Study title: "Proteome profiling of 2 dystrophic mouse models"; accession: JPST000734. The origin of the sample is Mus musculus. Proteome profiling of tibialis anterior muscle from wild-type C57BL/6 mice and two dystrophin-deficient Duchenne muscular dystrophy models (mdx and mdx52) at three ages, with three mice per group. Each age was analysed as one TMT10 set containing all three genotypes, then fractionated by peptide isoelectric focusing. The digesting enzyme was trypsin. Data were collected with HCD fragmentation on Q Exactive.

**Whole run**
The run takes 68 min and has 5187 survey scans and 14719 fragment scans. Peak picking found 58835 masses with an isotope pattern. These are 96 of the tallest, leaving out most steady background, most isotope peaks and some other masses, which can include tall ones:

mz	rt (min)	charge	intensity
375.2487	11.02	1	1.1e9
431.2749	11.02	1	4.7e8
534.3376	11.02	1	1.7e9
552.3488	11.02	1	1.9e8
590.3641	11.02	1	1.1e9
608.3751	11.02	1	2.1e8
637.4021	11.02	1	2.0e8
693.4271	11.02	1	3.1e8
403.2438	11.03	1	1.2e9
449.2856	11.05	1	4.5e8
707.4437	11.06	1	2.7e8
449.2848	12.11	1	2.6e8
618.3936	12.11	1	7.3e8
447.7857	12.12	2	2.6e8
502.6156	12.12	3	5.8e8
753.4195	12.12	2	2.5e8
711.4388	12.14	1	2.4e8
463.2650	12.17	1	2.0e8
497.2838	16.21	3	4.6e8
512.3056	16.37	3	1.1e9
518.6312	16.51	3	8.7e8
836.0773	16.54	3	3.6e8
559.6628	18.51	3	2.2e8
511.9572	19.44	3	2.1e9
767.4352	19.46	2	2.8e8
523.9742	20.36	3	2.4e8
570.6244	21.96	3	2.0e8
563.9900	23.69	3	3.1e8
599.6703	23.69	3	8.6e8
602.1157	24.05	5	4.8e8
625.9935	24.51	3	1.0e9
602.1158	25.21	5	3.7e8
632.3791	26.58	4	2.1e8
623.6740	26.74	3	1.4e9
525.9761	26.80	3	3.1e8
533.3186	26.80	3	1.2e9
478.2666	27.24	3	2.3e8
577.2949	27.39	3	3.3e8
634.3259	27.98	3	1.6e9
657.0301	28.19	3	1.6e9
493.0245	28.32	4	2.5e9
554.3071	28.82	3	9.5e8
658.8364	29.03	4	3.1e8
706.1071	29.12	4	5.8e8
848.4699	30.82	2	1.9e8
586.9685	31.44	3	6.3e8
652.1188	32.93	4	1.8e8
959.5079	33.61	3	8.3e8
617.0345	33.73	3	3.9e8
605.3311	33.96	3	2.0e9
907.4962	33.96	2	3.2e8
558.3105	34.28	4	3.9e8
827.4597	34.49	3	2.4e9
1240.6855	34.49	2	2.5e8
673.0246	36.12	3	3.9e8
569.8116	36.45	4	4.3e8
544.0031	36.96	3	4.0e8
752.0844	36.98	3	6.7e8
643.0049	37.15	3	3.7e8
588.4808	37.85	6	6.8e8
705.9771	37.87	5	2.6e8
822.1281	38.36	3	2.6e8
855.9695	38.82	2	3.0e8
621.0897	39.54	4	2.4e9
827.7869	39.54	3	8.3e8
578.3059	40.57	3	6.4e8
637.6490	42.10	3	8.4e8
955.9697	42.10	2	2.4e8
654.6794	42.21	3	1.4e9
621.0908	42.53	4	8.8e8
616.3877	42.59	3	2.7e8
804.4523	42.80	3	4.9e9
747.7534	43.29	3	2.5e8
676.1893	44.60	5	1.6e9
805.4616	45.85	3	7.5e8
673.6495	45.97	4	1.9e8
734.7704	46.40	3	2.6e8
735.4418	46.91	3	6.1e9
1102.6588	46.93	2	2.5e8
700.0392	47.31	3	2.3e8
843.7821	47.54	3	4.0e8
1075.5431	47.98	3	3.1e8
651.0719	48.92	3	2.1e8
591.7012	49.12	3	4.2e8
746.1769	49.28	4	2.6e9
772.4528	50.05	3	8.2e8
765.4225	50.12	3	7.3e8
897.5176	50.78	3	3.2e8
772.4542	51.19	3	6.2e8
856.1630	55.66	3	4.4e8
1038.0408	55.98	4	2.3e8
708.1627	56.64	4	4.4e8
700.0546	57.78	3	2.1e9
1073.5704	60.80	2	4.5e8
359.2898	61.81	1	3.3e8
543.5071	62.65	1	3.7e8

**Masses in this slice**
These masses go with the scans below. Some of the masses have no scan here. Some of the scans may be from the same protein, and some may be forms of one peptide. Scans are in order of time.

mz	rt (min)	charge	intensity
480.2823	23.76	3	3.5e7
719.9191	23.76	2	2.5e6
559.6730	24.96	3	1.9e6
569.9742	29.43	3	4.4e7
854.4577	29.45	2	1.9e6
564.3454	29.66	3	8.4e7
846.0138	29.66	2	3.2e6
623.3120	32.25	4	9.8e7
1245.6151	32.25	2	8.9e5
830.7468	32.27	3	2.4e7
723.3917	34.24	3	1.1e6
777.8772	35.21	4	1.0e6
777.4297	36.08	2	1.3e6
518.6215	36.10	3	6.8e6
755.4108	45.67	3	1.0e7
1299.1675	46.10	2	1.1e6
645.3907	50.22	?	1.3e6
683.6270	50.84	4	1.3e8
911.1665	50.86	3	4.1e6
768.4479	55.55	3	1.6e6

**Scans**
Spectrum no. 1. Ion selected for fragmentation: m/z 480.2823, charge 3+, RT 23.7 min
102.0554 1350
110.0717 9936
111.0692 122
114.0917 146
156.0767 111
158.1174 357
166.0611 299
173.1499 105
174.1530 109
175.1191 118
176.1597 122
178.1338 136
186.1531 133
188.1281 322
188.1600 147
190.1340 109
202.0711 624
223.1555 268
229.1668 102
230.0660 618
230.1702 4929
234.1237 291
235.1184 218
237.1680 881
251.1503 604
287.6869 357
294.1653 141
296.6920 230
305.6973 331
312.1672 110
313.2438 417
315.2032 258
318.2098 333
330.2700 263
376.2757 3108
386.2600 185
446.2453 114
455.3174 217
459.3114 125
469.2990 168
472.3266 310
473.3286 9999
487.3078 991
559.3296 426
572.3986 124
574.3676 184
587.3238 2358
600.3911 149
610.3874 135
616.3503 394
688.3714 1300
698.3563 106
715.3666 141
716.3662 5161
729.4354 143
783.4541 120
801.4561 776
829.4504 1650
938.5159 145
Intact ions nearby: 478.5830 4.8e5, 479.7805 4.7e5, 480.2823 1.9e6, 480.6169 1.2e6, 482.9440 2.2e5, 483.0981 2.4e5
Top candidate: [TMT6plex]-EK[Succinyl]ELHPK[TMT6plex] (confidence 0.90)
Interpreted peaks:
m/z 102.0554: imm E
m/z 110.0717: imm H
m/z 223.1555: int(LH-CO)
m/z 230.1702: whole tag
m/z 235.1184: int(HP)
m/z 237.1680: y2++
m/z 251.1503: int(LH)
m/z 294.1653: b2++
m/z 305.6973: y3++
m/z 376.2757: y1
m/z 455.3174: y2-H2O
m/z 473.3286: y2
m/z 559.3296: a2
m/z 587.3238: b2
m/z 610.3874: y3
m/z 688.3714: a3
m/z 698.3563: b3-H2O
m/z 716.3662: b3
m/z 801.4561: a4
m/z 829.4504: b4

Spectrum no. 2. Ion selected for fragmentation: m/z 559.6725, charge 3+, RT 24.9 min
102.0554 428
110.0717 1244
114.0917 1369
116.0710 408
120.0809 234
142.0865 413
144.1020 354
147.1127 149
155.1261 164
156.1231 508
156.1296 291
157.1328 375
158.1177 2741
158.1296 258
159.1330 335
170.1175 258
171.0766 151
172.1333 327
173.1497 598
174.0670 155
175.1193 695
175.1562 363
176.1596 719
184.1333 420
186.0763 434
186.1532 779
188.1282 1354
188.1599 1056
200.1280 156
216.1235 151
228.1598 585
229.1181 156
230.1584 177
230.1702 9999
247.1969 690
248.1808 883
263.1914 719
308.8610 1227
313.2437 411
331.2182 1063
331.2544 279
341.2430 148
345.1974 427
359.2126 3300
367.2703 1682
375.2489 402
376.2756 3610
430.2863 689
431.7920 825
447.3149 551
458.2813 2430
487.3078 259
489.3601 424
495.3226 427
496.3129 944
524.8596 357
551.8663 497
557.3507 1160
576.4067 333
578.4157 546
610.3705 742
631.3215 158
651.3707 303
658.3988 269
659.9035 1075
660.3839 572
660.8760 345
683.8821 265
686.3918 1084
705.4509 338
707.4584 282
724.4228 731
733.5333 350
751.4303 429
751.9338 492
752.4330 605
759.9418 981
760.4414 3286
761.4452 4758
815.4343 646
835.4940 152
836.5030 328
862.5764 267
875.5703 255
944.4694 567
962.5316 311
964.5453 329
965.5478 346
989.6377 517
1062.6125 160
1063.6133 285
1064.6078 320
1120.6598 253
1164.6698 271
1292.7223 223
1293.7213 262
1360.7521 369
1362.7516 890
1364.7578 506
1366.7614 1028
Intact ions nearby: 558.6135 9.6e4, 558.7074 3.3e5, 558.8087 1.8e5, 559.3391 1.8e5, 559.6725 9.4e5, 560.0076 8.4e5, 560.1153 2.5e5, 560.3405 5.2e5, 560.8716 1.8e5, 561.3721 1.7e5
Top candidate: [TMT6plex]-EVVEEEK[TMT6plex]K[TMT6plex] (confidence 0.99)
Interpreted peaks:
m/z 102.0554: imm E
m/z 230.1702: whole tag
m/z 331.2182: a1
m/z 359.2126: b1
m/z 367.2703: y2++
m/z 376.2756: y1
m/z 430.2863: a2
m/z 431.7920: y3++
m/z 458.2813: b2
m/z 487.3078: y4-H2O++
m/z 496.3129: y4++
m/z 557.3507: b3
m/z 610.3705: y6++
m/z 651.3707: b7++
m/z 658.3988: a4
m/z 659.9035: y7++
m/z 686.3918: b4
m/z 733.5333: y2
m/z 815.4343: b5
m/z 862.5764: y3
m/z 944.4694: b6
m/z 1120.6598: y5

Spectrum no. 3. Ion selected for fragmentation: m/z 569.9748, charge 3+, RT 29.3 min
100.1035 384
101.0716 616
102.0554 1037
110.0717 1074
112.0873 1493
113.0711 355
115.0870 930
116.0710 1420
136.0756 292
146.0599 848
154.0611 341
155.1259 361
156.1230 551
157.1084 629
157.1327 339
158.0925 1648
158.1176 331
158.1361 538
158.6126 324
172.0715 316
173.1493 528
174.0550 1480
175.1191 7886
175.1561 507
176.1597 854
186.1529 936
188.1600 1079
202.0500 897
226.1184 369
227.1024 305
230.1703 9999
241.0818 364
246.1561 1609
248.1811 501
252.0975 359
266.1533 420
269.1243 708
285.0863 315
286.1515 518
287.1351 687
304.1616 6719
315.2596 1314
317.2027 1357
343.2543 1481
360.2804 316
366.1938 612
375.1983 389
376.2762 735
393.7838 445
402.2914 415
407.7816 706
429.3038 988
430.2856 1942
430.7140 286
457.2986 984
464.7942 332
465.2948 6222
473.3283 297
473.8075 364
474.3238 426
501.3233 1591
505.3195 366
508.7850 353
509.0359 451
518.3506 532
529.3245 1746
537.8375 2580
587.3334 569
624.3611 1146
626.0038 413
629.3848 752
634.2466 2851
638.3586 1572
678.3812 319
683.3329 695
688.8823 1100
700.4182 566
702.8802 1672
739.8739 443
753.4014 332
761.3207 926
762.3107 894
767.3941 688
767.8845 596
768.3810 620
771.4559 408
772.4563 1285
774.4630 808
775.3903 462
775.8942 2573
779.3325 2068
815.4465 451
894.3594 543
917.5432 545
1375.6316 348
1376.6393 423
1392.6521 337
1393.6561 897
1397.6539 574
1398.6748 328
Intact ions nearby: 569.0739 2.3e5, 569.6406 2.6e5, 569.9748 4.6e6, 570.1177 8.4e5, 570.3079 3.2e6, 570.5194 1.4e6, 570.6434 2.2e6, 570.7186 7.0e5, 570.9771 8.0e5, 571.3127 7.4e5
Top candidate: [TMT6plex]-LNK[TMT6plex]DQW[Dioxidation]EER (confidence 0.90)
Interpreted peaks:
m/z 101.0716: imm Q
m/z 102.0554: imm E
m/z 112.0873: imm R-NH3
m/z 157.1084: y1-H2O
m/z 158.0925: y1-NH3
m/z 175.1191: y1
m/z 230.1703: whole tag
m/z 286.1515: y2-H2O
m/z 287.1351: y2-NH3
m/z 304.1616: y2
m/z 315.2596: a1
m/z 343.2543: b1
m/z 407.7816: b3++
m/z 429.3038: a2
m/z 457.2986: b2
m/z 465.2948: b4++
m/z 529.3245: b5++
m/z 587.3334: int(NK[TMT6plex]D)
m/z 634.2466: y4-NH3
m/z 638.3586: b6++
m/z 683.3329: y8++
m/z 702.8802: b7++
m/z 761.3207: y5-H2O
m/z 762.3107: y5-NH3
m/z 767.3941: b8++
m/z 779.3325: y5
m/z 894.3594: y6

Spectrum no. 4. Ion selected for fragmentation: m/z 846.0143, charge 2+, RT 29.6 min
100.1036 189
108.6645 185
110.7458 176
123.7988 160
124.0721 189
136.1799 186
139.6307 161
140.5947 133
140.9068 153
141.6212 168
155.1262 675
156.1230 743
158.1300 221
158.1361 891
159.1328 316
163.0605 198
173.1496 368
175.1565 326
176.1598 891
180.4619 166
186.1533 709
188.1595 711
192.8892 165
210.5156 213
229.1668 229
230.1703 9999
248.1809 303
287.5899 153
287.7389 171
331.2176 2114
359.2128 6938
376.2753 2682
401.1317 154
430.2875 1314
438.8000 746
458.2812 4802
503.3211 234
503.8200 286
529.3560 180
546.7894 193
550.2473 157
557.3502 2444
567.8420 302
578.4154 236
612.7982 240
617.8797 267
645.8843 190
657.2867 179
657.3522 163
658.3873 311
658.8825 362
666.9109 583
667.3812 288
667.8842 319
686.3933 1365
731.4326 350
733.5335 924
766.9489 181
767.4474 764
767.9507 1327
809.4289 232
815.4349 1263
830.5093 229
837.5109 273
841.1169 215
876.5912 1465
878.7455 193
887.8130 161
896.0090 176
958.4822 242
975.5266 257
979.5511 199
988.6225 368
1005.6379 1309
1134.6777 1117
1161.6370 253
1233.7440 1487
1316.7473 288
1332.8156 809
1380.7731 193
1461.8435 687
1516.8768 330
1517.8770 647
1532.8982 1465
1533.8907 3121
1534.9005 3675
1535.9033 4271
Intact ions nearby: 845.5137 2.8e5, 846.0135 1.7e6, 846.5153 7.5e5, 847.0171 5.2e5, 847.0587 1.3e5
Compared with scan 2, the neutral mass is about 14.02 Da heavier. Recurring here: scan 2's b1, b2, b3, b4, b5, y1 and y2. Moved by the same mass, divided by the ion's charge: that scan's y3 to 876.5912, y4++ to 503.3211, y5 to 1134.6777, y7++ to 666.9109.
Top candidate: [TMT6plex]-EVVEEE[Methyl]K[TMT6plex]K[TMT6plex] (confidence 0.90)
Interpreted peaks:
m/z 230.1703: whole tag
m/z 331.2176: a1
m/z 359.2128: b1
m/z 376.2753: y1
m/z 430.2875: a2
m/z 458.2812: b2
m/z 503.3211: y4++
m/z 503.8200: y4++ isotope
m/z 529.3560: a3
m/z 557.3502: b3
m/z 567.8420: y5++
m/z 666.9109: y7++
m/z 686.3933: b4
m/z 733.5335: y2
m/z 815.4349: b5
m/z 876.5912: y3
m/z 1005.6379: y4
m/z 1134.6777: y5
m/z 1233.7440: y6
m/z 1332.8156: y7

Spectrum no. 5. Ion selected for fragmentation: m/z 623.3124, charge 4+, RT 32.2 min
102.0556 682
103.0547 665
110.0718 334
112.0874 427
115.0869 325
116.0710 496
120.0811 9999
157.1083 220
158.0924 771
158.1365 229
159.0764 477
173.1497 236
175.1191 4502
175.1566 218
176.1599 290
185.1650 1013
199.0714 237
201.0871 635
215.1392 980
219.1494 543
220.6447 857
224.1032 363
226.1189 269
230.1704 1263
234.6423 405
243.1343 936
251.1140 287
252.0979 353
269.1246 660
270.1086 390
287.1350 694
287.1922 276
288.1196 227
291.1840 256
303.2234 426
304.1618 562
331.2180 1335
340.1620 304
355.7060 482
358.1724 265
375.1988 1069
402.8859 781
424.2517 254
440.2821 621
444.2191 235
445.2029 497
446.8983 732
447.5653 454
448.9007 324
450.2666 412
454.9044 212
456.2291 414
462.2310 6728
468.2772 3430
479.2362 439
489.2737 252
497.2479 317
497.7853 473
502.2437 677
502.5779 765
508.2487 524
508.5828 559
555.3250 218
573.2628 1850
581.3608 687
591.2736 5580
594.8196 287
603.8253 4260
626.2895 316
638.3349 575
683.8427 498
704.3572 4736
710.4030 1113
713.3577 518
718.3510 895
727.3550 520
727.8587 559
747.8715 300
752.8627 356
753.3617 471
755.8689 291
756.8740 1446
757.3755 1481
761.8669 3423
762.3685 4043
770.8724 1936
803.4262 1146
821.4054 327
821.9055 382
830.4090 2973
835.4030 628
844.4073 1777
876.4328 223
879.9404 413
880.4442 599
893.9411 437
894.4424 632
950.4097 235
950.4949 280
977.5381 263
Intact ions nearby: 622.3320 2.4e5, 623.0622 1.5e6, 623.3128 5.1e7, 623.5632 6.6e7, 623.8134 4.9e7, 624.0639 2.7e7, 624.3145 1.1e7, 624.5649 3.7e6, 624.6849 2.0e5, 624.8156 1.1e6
Top candidate: [TMT6plex]-THIEQRPDC[Carbamidomethyl]SSFVIESAER (confidence 0.99)
Interpreted peaks:
m/z 102.0556: imm E
m/z 110.0718: imm H
m/z 112.0874: imm R-NH3
m/z 120.0811: imm F
m/z 157.1083: y1-H2O
m/z 158.0924: y1-NH3
m/z 159.0764: int(SA)
m/z 175.1191: y1
m/z 201.0871: int(AE)
m/z 215.1392: int(IE-CO)
m/z 230.1704: whole tag
m/z 234.6423: b2++
m/z 243.1343: int(IE)
m/z 270.1086: int(ESA-H2O)
m/z 287.1350: y2-NH3
m/z 288.1196: int(ESA)
m/z 291.1840: b3++
m/z 303.2234: a1
m/z 304.1618: y2
m/z 331.2180: b1
m/z 355.7060: b4++
m/z 358.1724: y3-NH3
m/z 375.1988: y3
m/z 402.8859: b8+++
m/z 440.2821: a2
m/z 444.2191: y4-H2O
m/z 445.2029: y4-NH3
m/z 450.2666: b2-H2O
m/z 456.2291: b9+++
m/z 462.2310: y4
m/z 468.2772: b2
m/z 489.2737: b6-NH3++
m/z 497.2479: int(QRPD)
m/z 497.7853: b6++
m/z 508.2487: int(HIEQ)
m/z 573.2628: y5-H2O
m/z 581.3608: b3
m/z 591.2736: y5
m/z 594.8196: b8-H2O++
m/z 603.8253: b8++
m/z 683.8427: b9++
m/z 704.3572: y6
m/z 710.4030: b4
m/z 718.3510: b10-H2O++
m/z 727.3550: b10++
m/z 727.8587: b10++ isotope
m/z 761.8669: b11-H2O++
m/z 762.3685: b11-H2O++ isotope
m/z 770.8724: b11++
m/z 803.4262: y7
m/z 835.4030: b12-H2O++
m/z 844.4073: b12++
m/z 893.9411: b13++
m/z 894.4424: b13++ isotope
m/z 950.4949: y8
m/z 977.5381: b6-NH3

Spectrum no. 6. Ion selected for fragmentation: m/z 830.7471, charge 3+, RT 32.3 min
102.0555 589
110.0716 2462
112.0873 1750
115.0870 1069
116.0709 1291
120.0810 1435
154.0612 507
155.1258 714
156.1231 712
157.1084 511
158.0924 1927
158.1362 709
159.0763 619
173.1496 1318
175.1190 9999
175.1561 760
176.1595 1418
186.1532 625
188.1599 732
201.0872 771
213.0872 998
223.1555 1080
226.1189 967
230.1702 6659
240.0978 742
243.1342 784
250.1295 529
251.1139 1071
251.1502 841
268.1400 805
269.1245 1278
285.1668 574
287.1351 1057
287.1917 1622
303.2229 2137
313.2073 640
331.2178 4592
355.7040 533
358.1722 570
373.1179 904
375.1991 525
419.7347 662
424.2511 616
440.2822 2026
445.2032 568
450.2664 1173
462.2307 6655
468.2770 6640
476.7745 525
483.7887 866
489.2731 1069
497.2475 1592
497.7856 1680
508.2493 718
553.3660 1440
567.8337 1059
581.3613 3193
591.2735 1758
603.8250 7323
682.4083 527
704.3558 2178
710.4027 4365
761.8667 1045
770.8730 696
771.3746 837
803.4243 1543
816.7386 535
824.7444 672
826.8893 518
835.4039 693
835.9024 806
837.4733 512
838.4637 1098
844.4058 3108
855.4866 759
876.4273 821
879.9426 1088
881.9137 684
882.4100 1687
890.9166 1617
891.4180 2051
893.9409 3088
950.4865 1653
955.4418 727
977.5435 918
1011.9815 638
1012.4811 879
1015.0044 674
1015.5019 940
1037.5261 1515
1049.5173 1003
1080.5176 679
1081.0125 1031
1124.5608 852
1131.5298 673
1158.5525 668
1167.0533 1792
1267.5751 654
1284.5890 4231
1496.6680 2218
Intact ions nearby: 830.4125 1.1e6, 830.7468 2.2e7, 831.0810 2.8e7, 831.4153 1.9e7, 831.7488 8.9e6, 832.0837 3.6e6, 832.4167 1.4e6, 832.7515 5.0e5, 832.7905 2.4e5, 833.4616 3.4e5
Same neutral mass as scan 5, at another charge and at about the same time. Recurring here: scan 5's b13++, y1, y3, y4, y5, y6, y7 and y8.
Top candidate: [TMT6plex]-THIEQRPDC[Carbamidomethyl]SSFVIESAER (confidence 0.99)
Interpreted peaks:
m/z 102.0555: imm E
m/z 110.0716: imm H
m/z 112.0873: imm R-NH3
m/z 120.0810: imm F
m/z 157.1084: y1-H2O
m/z 158.0924: y1-NH3
m/z 159.0763: int(SA)
m/z 175.1190: y1
m/z 201.0872: int(AE)
m/z 213.0872: int(PD)
m/z 223.1555: int(HI-CO)
m/z 230.1702: whole tag
m/z 243.1342: int(IE)
m/z 251.1502: int(HI)
m/z 285.1668: int(QR)
m/z 287.1351: y2-NH3
m/z 303.2229: a1
m/z 331.2178: b1
m/z 355.7040: b4++
m/z 358.1722: y3-NH3
m/z 373.1179: int(PDC[Carbamidomethyl])
m/z 375.1991: y3
m/z 419.7347: b5++
m/z 440.2822: a2
m/z 445.2032: y4-NH3
m/z 450.2664: b2-H2O
m/z 462.2307: y4
m/z 468.2770: b2
m/z 489.2731: b6-NH3++
m/z 497.2475: int(QRPD)
m/z 497.7856: b6++
m/z 508.2493: int(HIEQ)
m/z 553.3660: a3
m/z 581.3613: b3
m/z 591.2735: y5
m/z 603.8250: b8++
m/z 682.4083: a4
m/z 704.3558: y6
m/z 710.4027: b4
m/z 761.8667: b11-H2O++
m/z 770.8730: b11++
m/z 771.3746: b11++ isotope
m/z 803.4243: y7
m/z 824.7444: precursor-H2O+++
m/z 826.8893: y14++
m/z 835.4039: b12-H2O++
m/z 835.9024: b12-H2O++ isotope
m/z 838.4637: b5
m/z 844.4058: b12++
m/z 881.9137: y15-H2O++
m/z 882.4100: y15-NH3++
m/z 890.9166: y15++
m/z 891.4180: y15++ isotope
m/z 893.9409: b13++
m/z 950.4865: y8
m/z 955.4418: y16++
m/z 977.5435: b6-NH3
m/z 1011.9815: y17++
m/z 1012.4811: y17++ isotope
m/z 1015.0044: b15++
m/z 1015.5019: b15++ isotope
m/z 1037.5261: y9
m/z 1049.5173: b16-H2O++
m/z 1080.5176: y18++
m/z 1081.0125: y18++ isotope
m/z 1124.5608: y10
m/z 1158.5525: b18++
m/z 1284.5890: y11
m/z 1496.6680: y13

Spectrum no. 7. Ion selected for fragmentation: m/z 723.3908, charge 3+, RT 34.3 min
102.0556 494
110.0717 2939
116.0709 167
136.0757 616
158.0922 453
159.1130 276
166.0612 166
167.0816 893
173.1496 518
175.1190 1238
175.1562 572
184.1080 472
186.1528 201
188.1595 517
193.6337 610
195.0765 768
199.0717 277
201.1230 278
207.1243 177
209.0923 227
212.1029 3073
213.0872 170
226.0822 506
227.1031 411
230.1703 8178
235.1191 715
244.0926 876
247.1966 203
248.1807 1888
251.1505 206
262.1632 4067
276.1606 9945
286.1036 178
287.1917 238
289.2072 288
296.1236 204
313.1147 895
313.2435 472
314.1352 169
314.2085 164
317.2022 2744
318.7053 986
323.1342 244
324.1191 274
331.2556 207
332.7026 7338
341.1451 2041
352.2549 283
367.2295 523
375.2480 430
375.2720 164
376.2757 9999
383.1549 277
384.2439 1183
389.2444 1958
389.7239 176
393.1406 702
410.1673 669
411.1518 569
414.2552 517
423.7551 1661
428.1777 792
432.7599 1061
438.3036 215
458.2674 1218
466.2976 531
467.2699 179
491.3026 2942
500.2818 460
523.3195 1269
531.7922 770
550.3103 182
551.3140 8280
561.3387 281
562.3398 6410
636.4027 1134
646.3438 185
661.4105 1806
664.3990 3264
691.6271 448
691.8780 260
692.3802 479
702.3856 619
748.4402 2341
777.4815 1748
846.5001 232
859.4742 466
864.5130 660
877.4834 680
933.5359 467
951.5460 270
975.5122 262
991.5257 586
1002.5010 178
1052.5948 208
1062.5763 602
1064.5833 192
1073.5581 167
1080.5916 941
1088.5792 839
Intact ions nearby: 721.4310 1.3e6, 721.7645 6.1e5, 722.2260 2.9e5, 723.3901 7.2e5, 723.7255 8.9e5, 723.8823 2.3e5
Top candidate: [TMT6plex]-SPHLLSSEPNESVADK[TMT6plex] (confidence 0.99)
Interpreted peaks:
m/z 102.0556: imm E
m/z 110.0717: imm H
m/z 184.1080: int(PN-CO)
m/z 201.1230: int(LS)
m/z 207.1243: int(PH-CO)
m/z 209.0923: int(EP-H2O)
m/z 212.1029: int(PN)
m/z 226.0822: int(NE-H2O)
m/z 227.1031: int(EP)
m/z 230.1703: whole tag
m/z 235.1191: int(PH)
m/z 244.0926: int(NE)
m/z 251.1505: int(HL)
m/z 276.1606: b3++
m/z 289.2072: a1
m/z 296.1236: int(SEP-H2O)
m/z 314.1352: int(SEP)
m/z 314.2085: int(LLS)
m/z 317.2022: b1
m/z 323.1342: int(EPN-H2O)
m/z 332.7026: b4++
m/z 341.1451: int(EPN)
m/z 376.2757: y1
m/z 389.2444: b5++
m/z 414.2552: b2
m/z 423.7551: b6-H2O++
m/z 428.1777: int(SEPN)
m/z 432.7599: b6++
m/z 467.2699: b7-H2O++
m/z 491.3026: y2
m/z 523.3195: a3
m/z 531.7922: b8-H2O++
m/z 551.3140: b3
m/z 562.3398: y3
m/z 636.4027: a4
m/z 646.3438: b10++
m/z 661.4105: y4
m/z 664.3990: b4
m/z 748.4402: y5
m/z 777.4815: b5
m/z 846.5001: b6-H2O
m/z 859.4742: y6-H2O
m/z 864.5130: b6
m/z 877.4834: y6
m/z 933.5359: b7-H2O
m/z 951.5460: b7
m/z 991.5257: y7
m/z 1052.5948: a8
m/z 1062.5763: b8-H2O
m/z 1080.5916: b8
m/z 1088.5792: y8

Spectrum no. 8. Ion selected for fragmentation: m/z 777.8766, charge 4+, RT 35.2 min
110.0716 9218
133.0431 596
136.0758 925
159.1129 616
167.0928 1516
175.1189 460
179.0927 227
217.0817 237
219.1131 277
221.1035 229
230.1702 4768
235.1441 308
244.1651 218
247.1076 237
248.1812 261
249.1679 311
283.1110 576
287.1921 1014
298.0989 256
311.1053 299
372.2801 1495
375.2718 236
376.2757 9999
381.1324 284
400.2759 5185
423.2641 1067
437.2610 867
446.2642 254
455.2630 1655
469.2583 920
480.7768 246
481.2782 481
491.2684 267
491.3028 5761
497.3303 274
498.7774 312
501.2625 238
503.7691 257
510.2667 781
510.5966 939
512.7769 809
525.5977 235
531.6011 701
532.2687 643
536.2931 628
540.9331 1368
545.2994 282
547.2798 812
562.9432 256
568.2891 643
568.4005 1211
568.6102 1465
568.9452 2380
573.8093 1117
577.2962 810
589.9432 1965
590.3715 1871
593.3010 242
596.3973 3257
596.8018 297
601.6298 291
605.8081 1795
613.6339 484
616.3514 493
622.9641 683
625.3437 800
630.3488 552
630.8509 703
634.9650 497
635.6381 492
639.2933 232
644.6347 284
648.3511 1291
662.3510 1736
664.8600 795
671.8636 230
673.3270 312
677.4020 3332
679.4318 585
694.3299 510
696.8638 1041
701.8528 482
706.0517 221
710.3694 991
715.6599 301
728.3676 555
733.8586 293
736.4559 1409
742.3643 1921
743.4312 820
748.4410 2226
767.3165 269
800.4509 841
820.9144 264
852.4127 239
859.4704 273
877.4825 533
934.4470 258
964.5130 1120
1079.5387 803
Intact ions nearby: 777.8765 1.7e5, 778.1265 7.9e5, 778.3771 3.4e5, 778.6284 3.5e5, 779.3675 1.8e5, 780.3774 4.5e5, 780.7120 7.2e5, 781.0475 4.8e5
Top candidate: [TMT6plex]-GIPVM[Oxidation]GHSEGIC[Carbamidomethyl]HM[Oxidation]YVDSEASVDK[TMT6plex] (confidence 0.99)
Interpreted peaks:
m/z 110.0716: imm H
m/z 133.0431: imm C(cam)
m/z 136.0758: imm Y
m/z 217.0817: int(SE)
m/z 230.1702: whole tag
m/z 283.1110: int(M[Oxidation]Y-CO)
m/z 287.1921: b1
m/z 298.0989: int(C[Carbamidomethyl]H)
m/z 311.1053: int(M[Oxidation]Y)
m/z 372.2801: a2
m/z 376.2757: y1
m/z 400.2759: b2
m/z 469.2583: b7++
m/z 491.3028: y2
m/z 497.3303: b3
m/z 503.7691: b8-H2O++
m/z 512.7769: b8++
m/z 540.9331: b13+++
m/z 568.2891: b9-H2O++
m/z 568.4005: a4
m/z 577.2962: b9++
m/z 589.9432: b14+++
m/z 590.3715: y3
m/z 596.3973: b4
m/z 596.8018: b10-H2O++
m/z 605.8081: b10++
m/z 662.3510: b11++
m/z 677.4020: y4
m/z 679.4318: b5-CH4SO
m/z 715.6599: b17+++
m/z 736.4559: b6-CH4SO
m/z 742.3643: b12++
m/z 743.4312: b5
m/z 748.4410: y5
m/z 800.4509: b6
m/z 859.4704: y6-H2O
m/z 877.4825: y6
m/z 964.5130: y7
m/z 1079.5387: y8

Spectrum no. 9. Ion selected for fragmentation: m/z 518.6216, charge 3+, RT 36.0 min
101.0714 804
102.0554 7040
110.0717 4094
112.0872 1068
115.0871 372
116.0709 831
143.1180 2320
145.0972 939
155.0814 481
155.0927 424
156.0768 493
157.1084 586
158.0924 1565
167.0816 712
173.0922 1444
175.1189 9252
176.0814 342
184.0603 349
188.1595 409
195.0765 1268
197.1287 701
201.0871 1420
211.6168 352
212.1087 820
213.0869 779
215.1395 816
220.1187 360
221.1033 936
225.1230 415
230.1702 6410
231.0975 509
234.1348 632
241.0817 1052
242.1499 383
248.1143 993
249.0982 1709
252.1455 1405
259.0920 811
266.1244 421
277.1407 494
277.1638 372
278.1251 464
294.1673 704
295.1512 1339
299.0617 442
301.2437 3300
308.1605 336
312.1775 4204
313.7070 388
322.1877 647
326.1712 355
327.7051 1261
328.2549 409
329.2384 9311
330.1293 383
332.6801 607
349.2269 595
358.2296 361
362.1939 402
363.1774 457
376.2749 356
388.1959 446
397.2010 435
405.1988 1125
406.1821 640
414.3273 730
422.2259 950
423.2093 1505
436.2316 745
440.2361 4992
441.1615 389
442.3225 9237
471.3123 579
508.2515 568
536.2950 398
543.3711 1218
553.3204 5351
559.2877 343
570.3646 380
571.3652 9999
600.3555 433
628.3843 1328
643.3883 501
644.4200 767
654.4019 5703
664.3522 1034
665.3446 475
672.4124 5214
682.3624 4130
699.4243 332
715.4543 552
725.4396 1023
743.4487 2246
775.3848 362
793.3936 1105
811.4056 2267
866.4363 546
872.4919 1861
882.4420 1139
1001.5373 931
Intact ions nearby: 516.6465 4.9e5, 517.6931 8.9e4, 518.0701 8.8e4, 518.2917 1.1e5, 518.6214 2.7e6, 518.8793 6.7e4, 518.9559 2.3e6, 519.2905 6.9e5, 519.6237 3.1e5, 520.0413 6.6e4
Top candidate: [TMT6plex]-VLETAEEIQHR (confidence 0.99)
Interpreted peaks:
m/z 101.0714: imm Q
m/z 102.0554: imm E
m/z 110.0717: imm H
m/z 112.0872: imm R-NH3
m/z 145.0972: int(TA-CO)
m/z 155.0814: int(TA-H2O)
m/z 157.1084: y1-H2O
m/z 158.0924: y1-NH3
m/z 173.0922: int(TA)
m/z 175.1189: y1
m/z 201.0871: int(AE)
m/z 212.1087: y3-NH3++
m/z 213.0869: int(ET-H2O)
m/z 230.1702: whole tag
m/z 231.0975: int(ET)
m/z 241.0817: int(EE-H2O)
m/z 242.1499: int(IQ)
m/z 259.0920: int(EE)
m/z 266.1244: int(QH)
m/z 277.1638: y4++
m/z 294.1673: y2-H2O
m/z 295.1512: y2-NH3
m/z 301.2437: a1
m/z 312.1775: y2
m/z 329.2384: b1
m/z 330.1293: int(AEE)
m/z 332.6801: y5-H2O++
m/z 397.2010: y6-H2O++
m/z 414.3273: a2
m/z 422.2259: y3-H2O
m/z 423.2093: y3-NH3
m/z 440.2361: y3
m/z 442.3225: b2
m/z 508.2515: int(EIQH)
m/z 536.2950: y4-NH3
m/z 543.3711: a3
m/z 553.3204: y4
m/z 571.3652: b3
m/z 644.4200: a4
m/z 654.4019: b4-H2O
m/z 664.3522: y5-H2O
m/z 672.4124: b4
m/z 682.3624: y5
m/z 715.4543: a5
m/z 725.4396: b5-H2O
m/z 743.4487: b5
m/z 793.3936: y6-H2O
m/z 811.4056: y6
m/z 872.4919: b6
m/z 882.4420: y7
m/z 1001.5373: b7

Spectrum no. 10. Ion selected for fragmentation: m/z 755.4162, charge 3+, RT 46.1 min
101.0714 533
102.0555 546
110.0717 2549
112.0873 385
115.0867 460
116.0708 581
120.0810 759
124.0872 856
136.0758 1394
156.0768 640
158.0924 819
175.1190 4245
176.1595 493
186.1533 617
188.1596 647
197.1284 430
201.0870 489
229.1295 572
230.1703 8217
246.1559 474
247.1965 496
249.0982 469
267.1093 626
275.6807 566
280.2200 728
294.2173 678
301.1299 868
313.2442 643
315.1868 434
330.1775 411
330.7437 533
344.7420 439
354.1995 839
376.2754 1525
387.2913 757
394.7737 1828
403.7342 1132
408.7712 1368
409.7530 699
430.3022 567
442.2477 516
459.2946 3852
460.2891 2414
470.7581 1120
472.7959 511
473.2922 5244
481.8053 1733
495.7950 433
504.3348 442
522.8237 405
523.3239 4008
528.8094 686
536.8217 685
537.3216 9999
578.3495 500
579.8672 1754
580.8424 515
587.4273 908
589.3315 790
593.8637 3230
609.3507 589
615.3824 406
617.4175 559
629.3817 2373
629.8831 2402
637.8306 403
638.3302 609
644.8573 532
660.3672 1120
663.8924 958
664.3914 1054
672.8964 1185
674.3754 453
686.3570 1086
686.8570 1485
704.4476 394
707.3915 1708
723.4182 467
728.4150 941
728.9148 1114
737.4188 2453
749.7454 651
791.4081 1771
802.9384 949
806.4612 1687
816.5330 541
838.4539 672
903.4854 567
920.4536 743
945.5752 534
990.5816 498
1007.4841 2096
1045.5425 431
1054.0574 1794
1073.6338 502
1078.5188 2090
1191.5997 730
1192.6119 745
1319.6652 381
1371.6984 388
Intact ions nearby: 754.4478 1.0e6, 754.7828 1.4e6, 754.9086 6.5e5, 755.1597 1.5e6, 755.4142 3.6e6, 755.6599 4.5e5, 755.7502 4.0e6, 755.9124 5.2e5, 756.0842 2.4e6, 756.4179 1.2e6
Top candidate: [TMT6plex]-K[TMT6plex]TQEQLASEMAELTAR (confidence 0.99)
Interpreted peaks:
m/z 101.0714: imm Q
m/z 102.0555: imm E
m/z 112.0873: imm R-NH3
m/z 158.0924: y1-NH3
m/z 175.1190: y1
m/z 201.0870: int(AE)
m/z 229.1295: y2-NH3
m/z 230.1703: whole tag
m/z 246.1559: y2
m/z 294.2173: b1++
m/z 330.1775: y3-NH3
m/z 344.7420: b2++
m/z 408.7712: b3++
m/z 460.2891: y4
m/z 473.2922: b4++
m/z 528.8094: b5-NH3++
m/z 537.3216: b5++
m/z 587.4273: b1
m/z 589.3315: y5
m/z 593.8637: b6++
m/z 629.3817: b7++
m/z 629.8831: b7++ isotope
m/z 660.3672: y6
m/z 663.8924: b8-H2O++
m/z 664.3914: b8-H2O++ isotope
m/z 672.8964: b8++
m/z 728.4150: b9-H2O++
m/z 728.9148: b9-H2O++ isotope
m/z 737.4188: b9++
m/z 749.7454: precursor-NH3+++
m/z 791.4081: y7
m/z 802.9384: b10++
m/z 816.5330: b3
m/z 838.4539: b11++
m/z 920.4536: y8
m/z 945.5752: b4
m/z 1007.4841: y9
m/z 1073.6338: b5
m/z 1078.5188: y10
m/z 1191.5997: y11
m/z 1192.6119: y11 isotope
m/z 1319.6652: y12

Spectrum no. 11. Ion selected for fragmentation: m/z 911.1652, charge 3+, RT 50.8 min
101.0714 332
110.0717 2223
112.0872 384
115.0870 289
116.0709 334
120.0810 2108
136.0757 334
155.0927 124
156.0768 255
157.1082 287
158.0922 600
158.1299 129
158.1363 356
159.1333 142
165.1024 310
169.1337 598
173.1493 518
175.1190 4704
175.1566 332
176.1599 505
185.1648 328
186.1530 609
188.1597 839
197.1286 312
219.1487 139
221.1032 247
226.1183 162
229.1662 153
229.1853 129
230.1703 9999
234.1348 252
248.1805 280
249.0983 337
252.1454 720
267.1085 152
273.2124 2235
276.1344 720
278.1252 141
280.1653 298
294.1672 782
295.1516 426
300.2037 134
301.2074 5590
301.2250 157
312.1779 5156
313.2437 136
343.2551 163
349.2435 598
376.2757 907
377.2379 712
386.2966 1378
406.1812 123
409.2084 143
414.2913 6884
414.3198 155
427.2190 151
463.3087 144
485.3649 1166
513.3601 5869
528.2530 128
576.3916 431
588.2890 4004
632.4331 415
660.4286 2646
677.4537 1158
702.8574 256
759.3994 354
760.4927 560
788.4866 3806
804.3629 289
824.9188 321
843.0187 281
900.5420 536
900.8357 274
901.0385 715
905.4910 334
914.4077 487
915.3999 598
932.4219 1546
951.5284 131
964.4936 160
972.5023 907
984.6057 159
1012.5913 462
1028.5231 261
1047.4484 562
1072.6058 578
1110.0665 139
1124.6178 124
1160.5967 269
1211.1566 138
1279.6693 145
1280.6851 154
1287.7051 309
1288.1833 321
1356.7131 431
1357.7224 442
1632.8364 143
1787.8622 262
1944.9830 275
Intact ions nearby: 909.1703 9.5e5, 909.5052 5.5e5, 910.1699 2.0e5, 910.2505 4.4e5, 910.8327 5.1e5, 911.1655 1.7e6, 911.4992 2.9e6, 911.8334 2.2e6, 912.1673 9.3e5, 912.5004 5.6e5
Top candidate: [TMT6plex]-ALVFQPVTELK[TMT6plex]DQTDFEHR (confidence 0.99)
Interpreted peaks:
m/z 101.0714: imm Q
m/z 110.0717: imm H
m/z 112.0872: imm R-NH3
m/z 120.0810: imm F
m/z 157.1082: y1-H2O
m/z 158.0922: y1-NH3
m/z 169.1337: int(PV-CO)
m/z 175.1190: y1
m/z 197.1286: int(PV)
m/z 226.1183: int(QP)
m/z 230.1703: whole tag
m/z 249.0983: int(EH-H2O)
m/z 267.1085: int(EH)
m/z 273.2124: a1
m/z 276.1344: int(FQ)
m/z 294.1672: y2-H2O
m/z 295.1516: y2-NH3
m/z 301.2074: b1
m/z 312.1779: y2
m/z 386.2966: a2
m/z 414.2913: b2
m/z 427.2190: int(PVTE)
m/z 485.3649: a3
m/z 513.3601: b3
m/z 588.2890: y4
m/z 632.4331: a4
m/z 660.4286: b4
m/z 702.8574: y9++
m/z 759.3994: y10++
m/z 760.4927: a5
m/z 788.4866: b5
m/z 804.3629: y6
m/z 843.0187: b11++
m/z 900.5420: b12++
m/z 901.0385: b12++ isotope
m/z 905.4910: precursor-NH3+++
m/z 914.4077: y7-H2O
m/z 915.3999: y7-NH3
m/z 932.4219: y7
m/z 972.5023: y14++
m/z 984.6057: b7
m/z 1047.4484: y8
m/z 1072.6058: b15++
m/z 1110.0665: y16++

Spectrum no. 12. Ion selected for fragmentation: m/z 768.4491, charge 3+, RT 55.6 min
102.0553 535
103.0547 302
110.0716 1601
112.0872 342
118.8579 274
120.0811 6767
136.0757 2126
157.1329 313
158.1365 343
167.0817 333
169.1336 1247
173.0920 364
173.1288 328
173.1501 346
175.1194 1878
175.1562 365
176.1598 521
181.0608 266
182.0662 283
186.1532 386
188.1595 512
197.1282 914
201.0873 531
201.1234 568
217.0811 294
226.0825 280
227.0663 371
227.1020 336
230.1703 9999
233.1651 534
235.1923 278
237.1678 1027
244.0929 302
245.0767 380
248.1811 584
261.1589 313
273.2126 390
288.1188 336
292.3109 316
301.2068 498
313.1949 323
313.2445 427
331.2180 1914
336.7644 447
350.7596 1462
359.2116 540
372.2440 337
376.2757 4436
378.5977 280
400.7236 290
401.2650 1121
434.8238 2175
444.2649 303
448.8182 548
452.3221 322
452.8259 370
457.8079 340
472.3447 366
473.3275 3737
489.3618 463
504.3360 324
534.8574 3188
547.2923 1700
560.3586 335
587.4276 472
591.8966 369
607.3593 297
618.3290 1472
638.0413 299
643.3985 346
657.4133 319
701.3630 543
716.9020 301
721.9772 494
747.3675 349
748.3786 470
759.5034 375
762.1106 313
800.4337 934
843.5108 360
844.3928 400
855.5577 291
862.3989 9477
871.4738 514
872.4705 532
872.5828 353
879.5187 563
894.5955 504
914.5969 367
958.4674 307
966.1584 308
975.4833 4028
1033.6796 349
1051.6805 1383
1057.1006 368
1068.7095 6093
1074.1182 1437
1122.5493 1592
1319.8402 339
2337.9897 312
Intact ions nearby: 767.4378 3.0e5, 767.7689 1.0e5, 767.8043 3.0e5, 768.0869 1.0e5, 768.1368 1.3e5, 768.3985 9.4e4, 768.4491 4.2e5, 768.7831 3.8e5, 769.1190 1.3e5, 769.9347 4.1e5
Top candidate: [TMT6plex]-TSEAEDIFIPVLNIK[TMT6plex]R (confidence 0.99)
Interpreted peaks:
m/z 102.0553: imm E
m/z 112.0872: imm R-NH3
m/z 120.0811: imm F
m/z 169.1336: int(PV-CO)
m/z 173.0920: int(EA-CO)
m/z 175.1194: y1
m/z 197.1282: int(PV)
m/z 201.0873: int(EA)
m/z 217.0811: int(SE)
m/z 227.0663: int(ED-H2O)
m/z 230.1703: whole tag
m/z 233.1651: int(IF-CO)
m/z 245.0767: int(ED)
m/z 261.1589: int(IF)
m/z 288.1188: int(SEA)
m/z 331.2180: b1
m/z 534.8574: y7++
m/z 547.2923: b3
m/z 618.3290: b4
m/z 747.3675: b5
m/z 759.5034: y4
m/z 843.5108: y12++
m/z 844.3928: b6-H2O
m/z 855.5577: y5-NH3
m/z 862.3989: b6
m/z 872.5828: y5
m/z 894.5955: int(PVLNIK[TMT6plex])
m/z 975.4833: b7
m/z 1051.6805: y7-NH3
m/z 1068.7095: y7
m/z 1122.5493: b8

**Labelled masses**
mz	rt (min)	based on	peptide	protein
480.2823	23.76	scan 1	[TMT6plex]-EK[Succinyl]ELHPK[TMT6plex]	Ndufv3
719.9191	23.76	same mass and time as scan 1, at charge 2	[TMT6plex]-EK[Succinyl]ELHPK[TMT6plex]	Ndufv3
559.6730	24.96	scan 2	[TMT6plex]-EVVEEEK[TMT6plex]K[TMT6plex]	Mybpc2
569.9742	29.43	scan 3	[TMT6plex]-LNK[TMT6plex]DQW[Dioxidation]EER	Msn
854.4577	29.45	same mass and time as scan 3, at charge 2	[TMT6plex]-LNK[TMT6plex]DQW[Dioxidation]EER	Msn
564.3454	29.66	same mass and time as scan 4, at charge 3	[TMT6plex]-EVVEEE[Methyl]K[TMT6plex]K[TMT6plex]	Mybpc2
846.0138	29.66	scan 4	[TMT6plex]-EVVEEE[Methyl]K[TMT6plex]K[TMT6plex]	Mybpc2
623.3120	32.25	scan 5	[TMT6plex]-THIEQRPDC[Carbamidomethyl]SSFVIESAER	Mybpc2
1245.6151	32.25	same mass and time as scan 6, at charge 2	[TMT6plex]-THIEQRPDC[Carbamidomethyl]SSFVIESAER	Mybpc2
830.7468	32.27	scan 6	[TMT6plex]-THIEQRPDC[Carbamidomethyl]SSFVIESAER	Mybpc2
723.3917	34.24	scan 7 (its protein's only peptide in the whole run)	[TMT6plex]-SPHLLSSEPNESVADK[TMT6plex]	Gm12250 (rests on one peptide)
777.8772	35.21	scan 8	[TMT6plex]-GIPVM[Oxidation]GHSEGIC[Carbamidomethyl]HM[Oxidation]YVDSEASVDK[TMT6plex]	Aldh18a1
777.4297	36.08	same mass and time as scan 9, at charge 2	[TMT6plex]-VLETAEEIQHR	Spta1
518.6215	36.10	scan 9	[TMT6plex]-VLETAEEIQHR	Spta1
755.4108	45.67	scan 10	[TMT6plex]-K[TMT6plex]TQEQLASEMAELTAR	Msn
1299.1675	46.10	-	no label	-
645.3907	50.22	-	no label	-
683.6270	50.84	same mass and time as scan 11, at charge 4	[TMT6plex]-ALVFQPVTELK[TMT6plex]DQTDFEHR	Pfkm
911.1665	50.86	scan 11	[TMT6plex]-ALVFQPVTELK[TMT6plex]DQTDFEHR	Pfkm
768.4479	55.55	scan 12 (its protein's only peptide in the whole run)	[TMT6plex]-TSEAEDIFIPVLNIK[TMT6plex]R	Prune1 (rests on one peptide)

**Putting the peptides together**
- Scans 2, 4, 5 and 6: 2 peptides of Myosin-binding protein C, fast-type (Mybpc2, Q5XKE0). These scans cover residues 188-195 and 587-605 of its 1136 residues.
- Scans 3 and 10: 2 peptides of Moesin (Msn, P26041). These scans cover residues 163-171 and 412-427 of its 577 residues.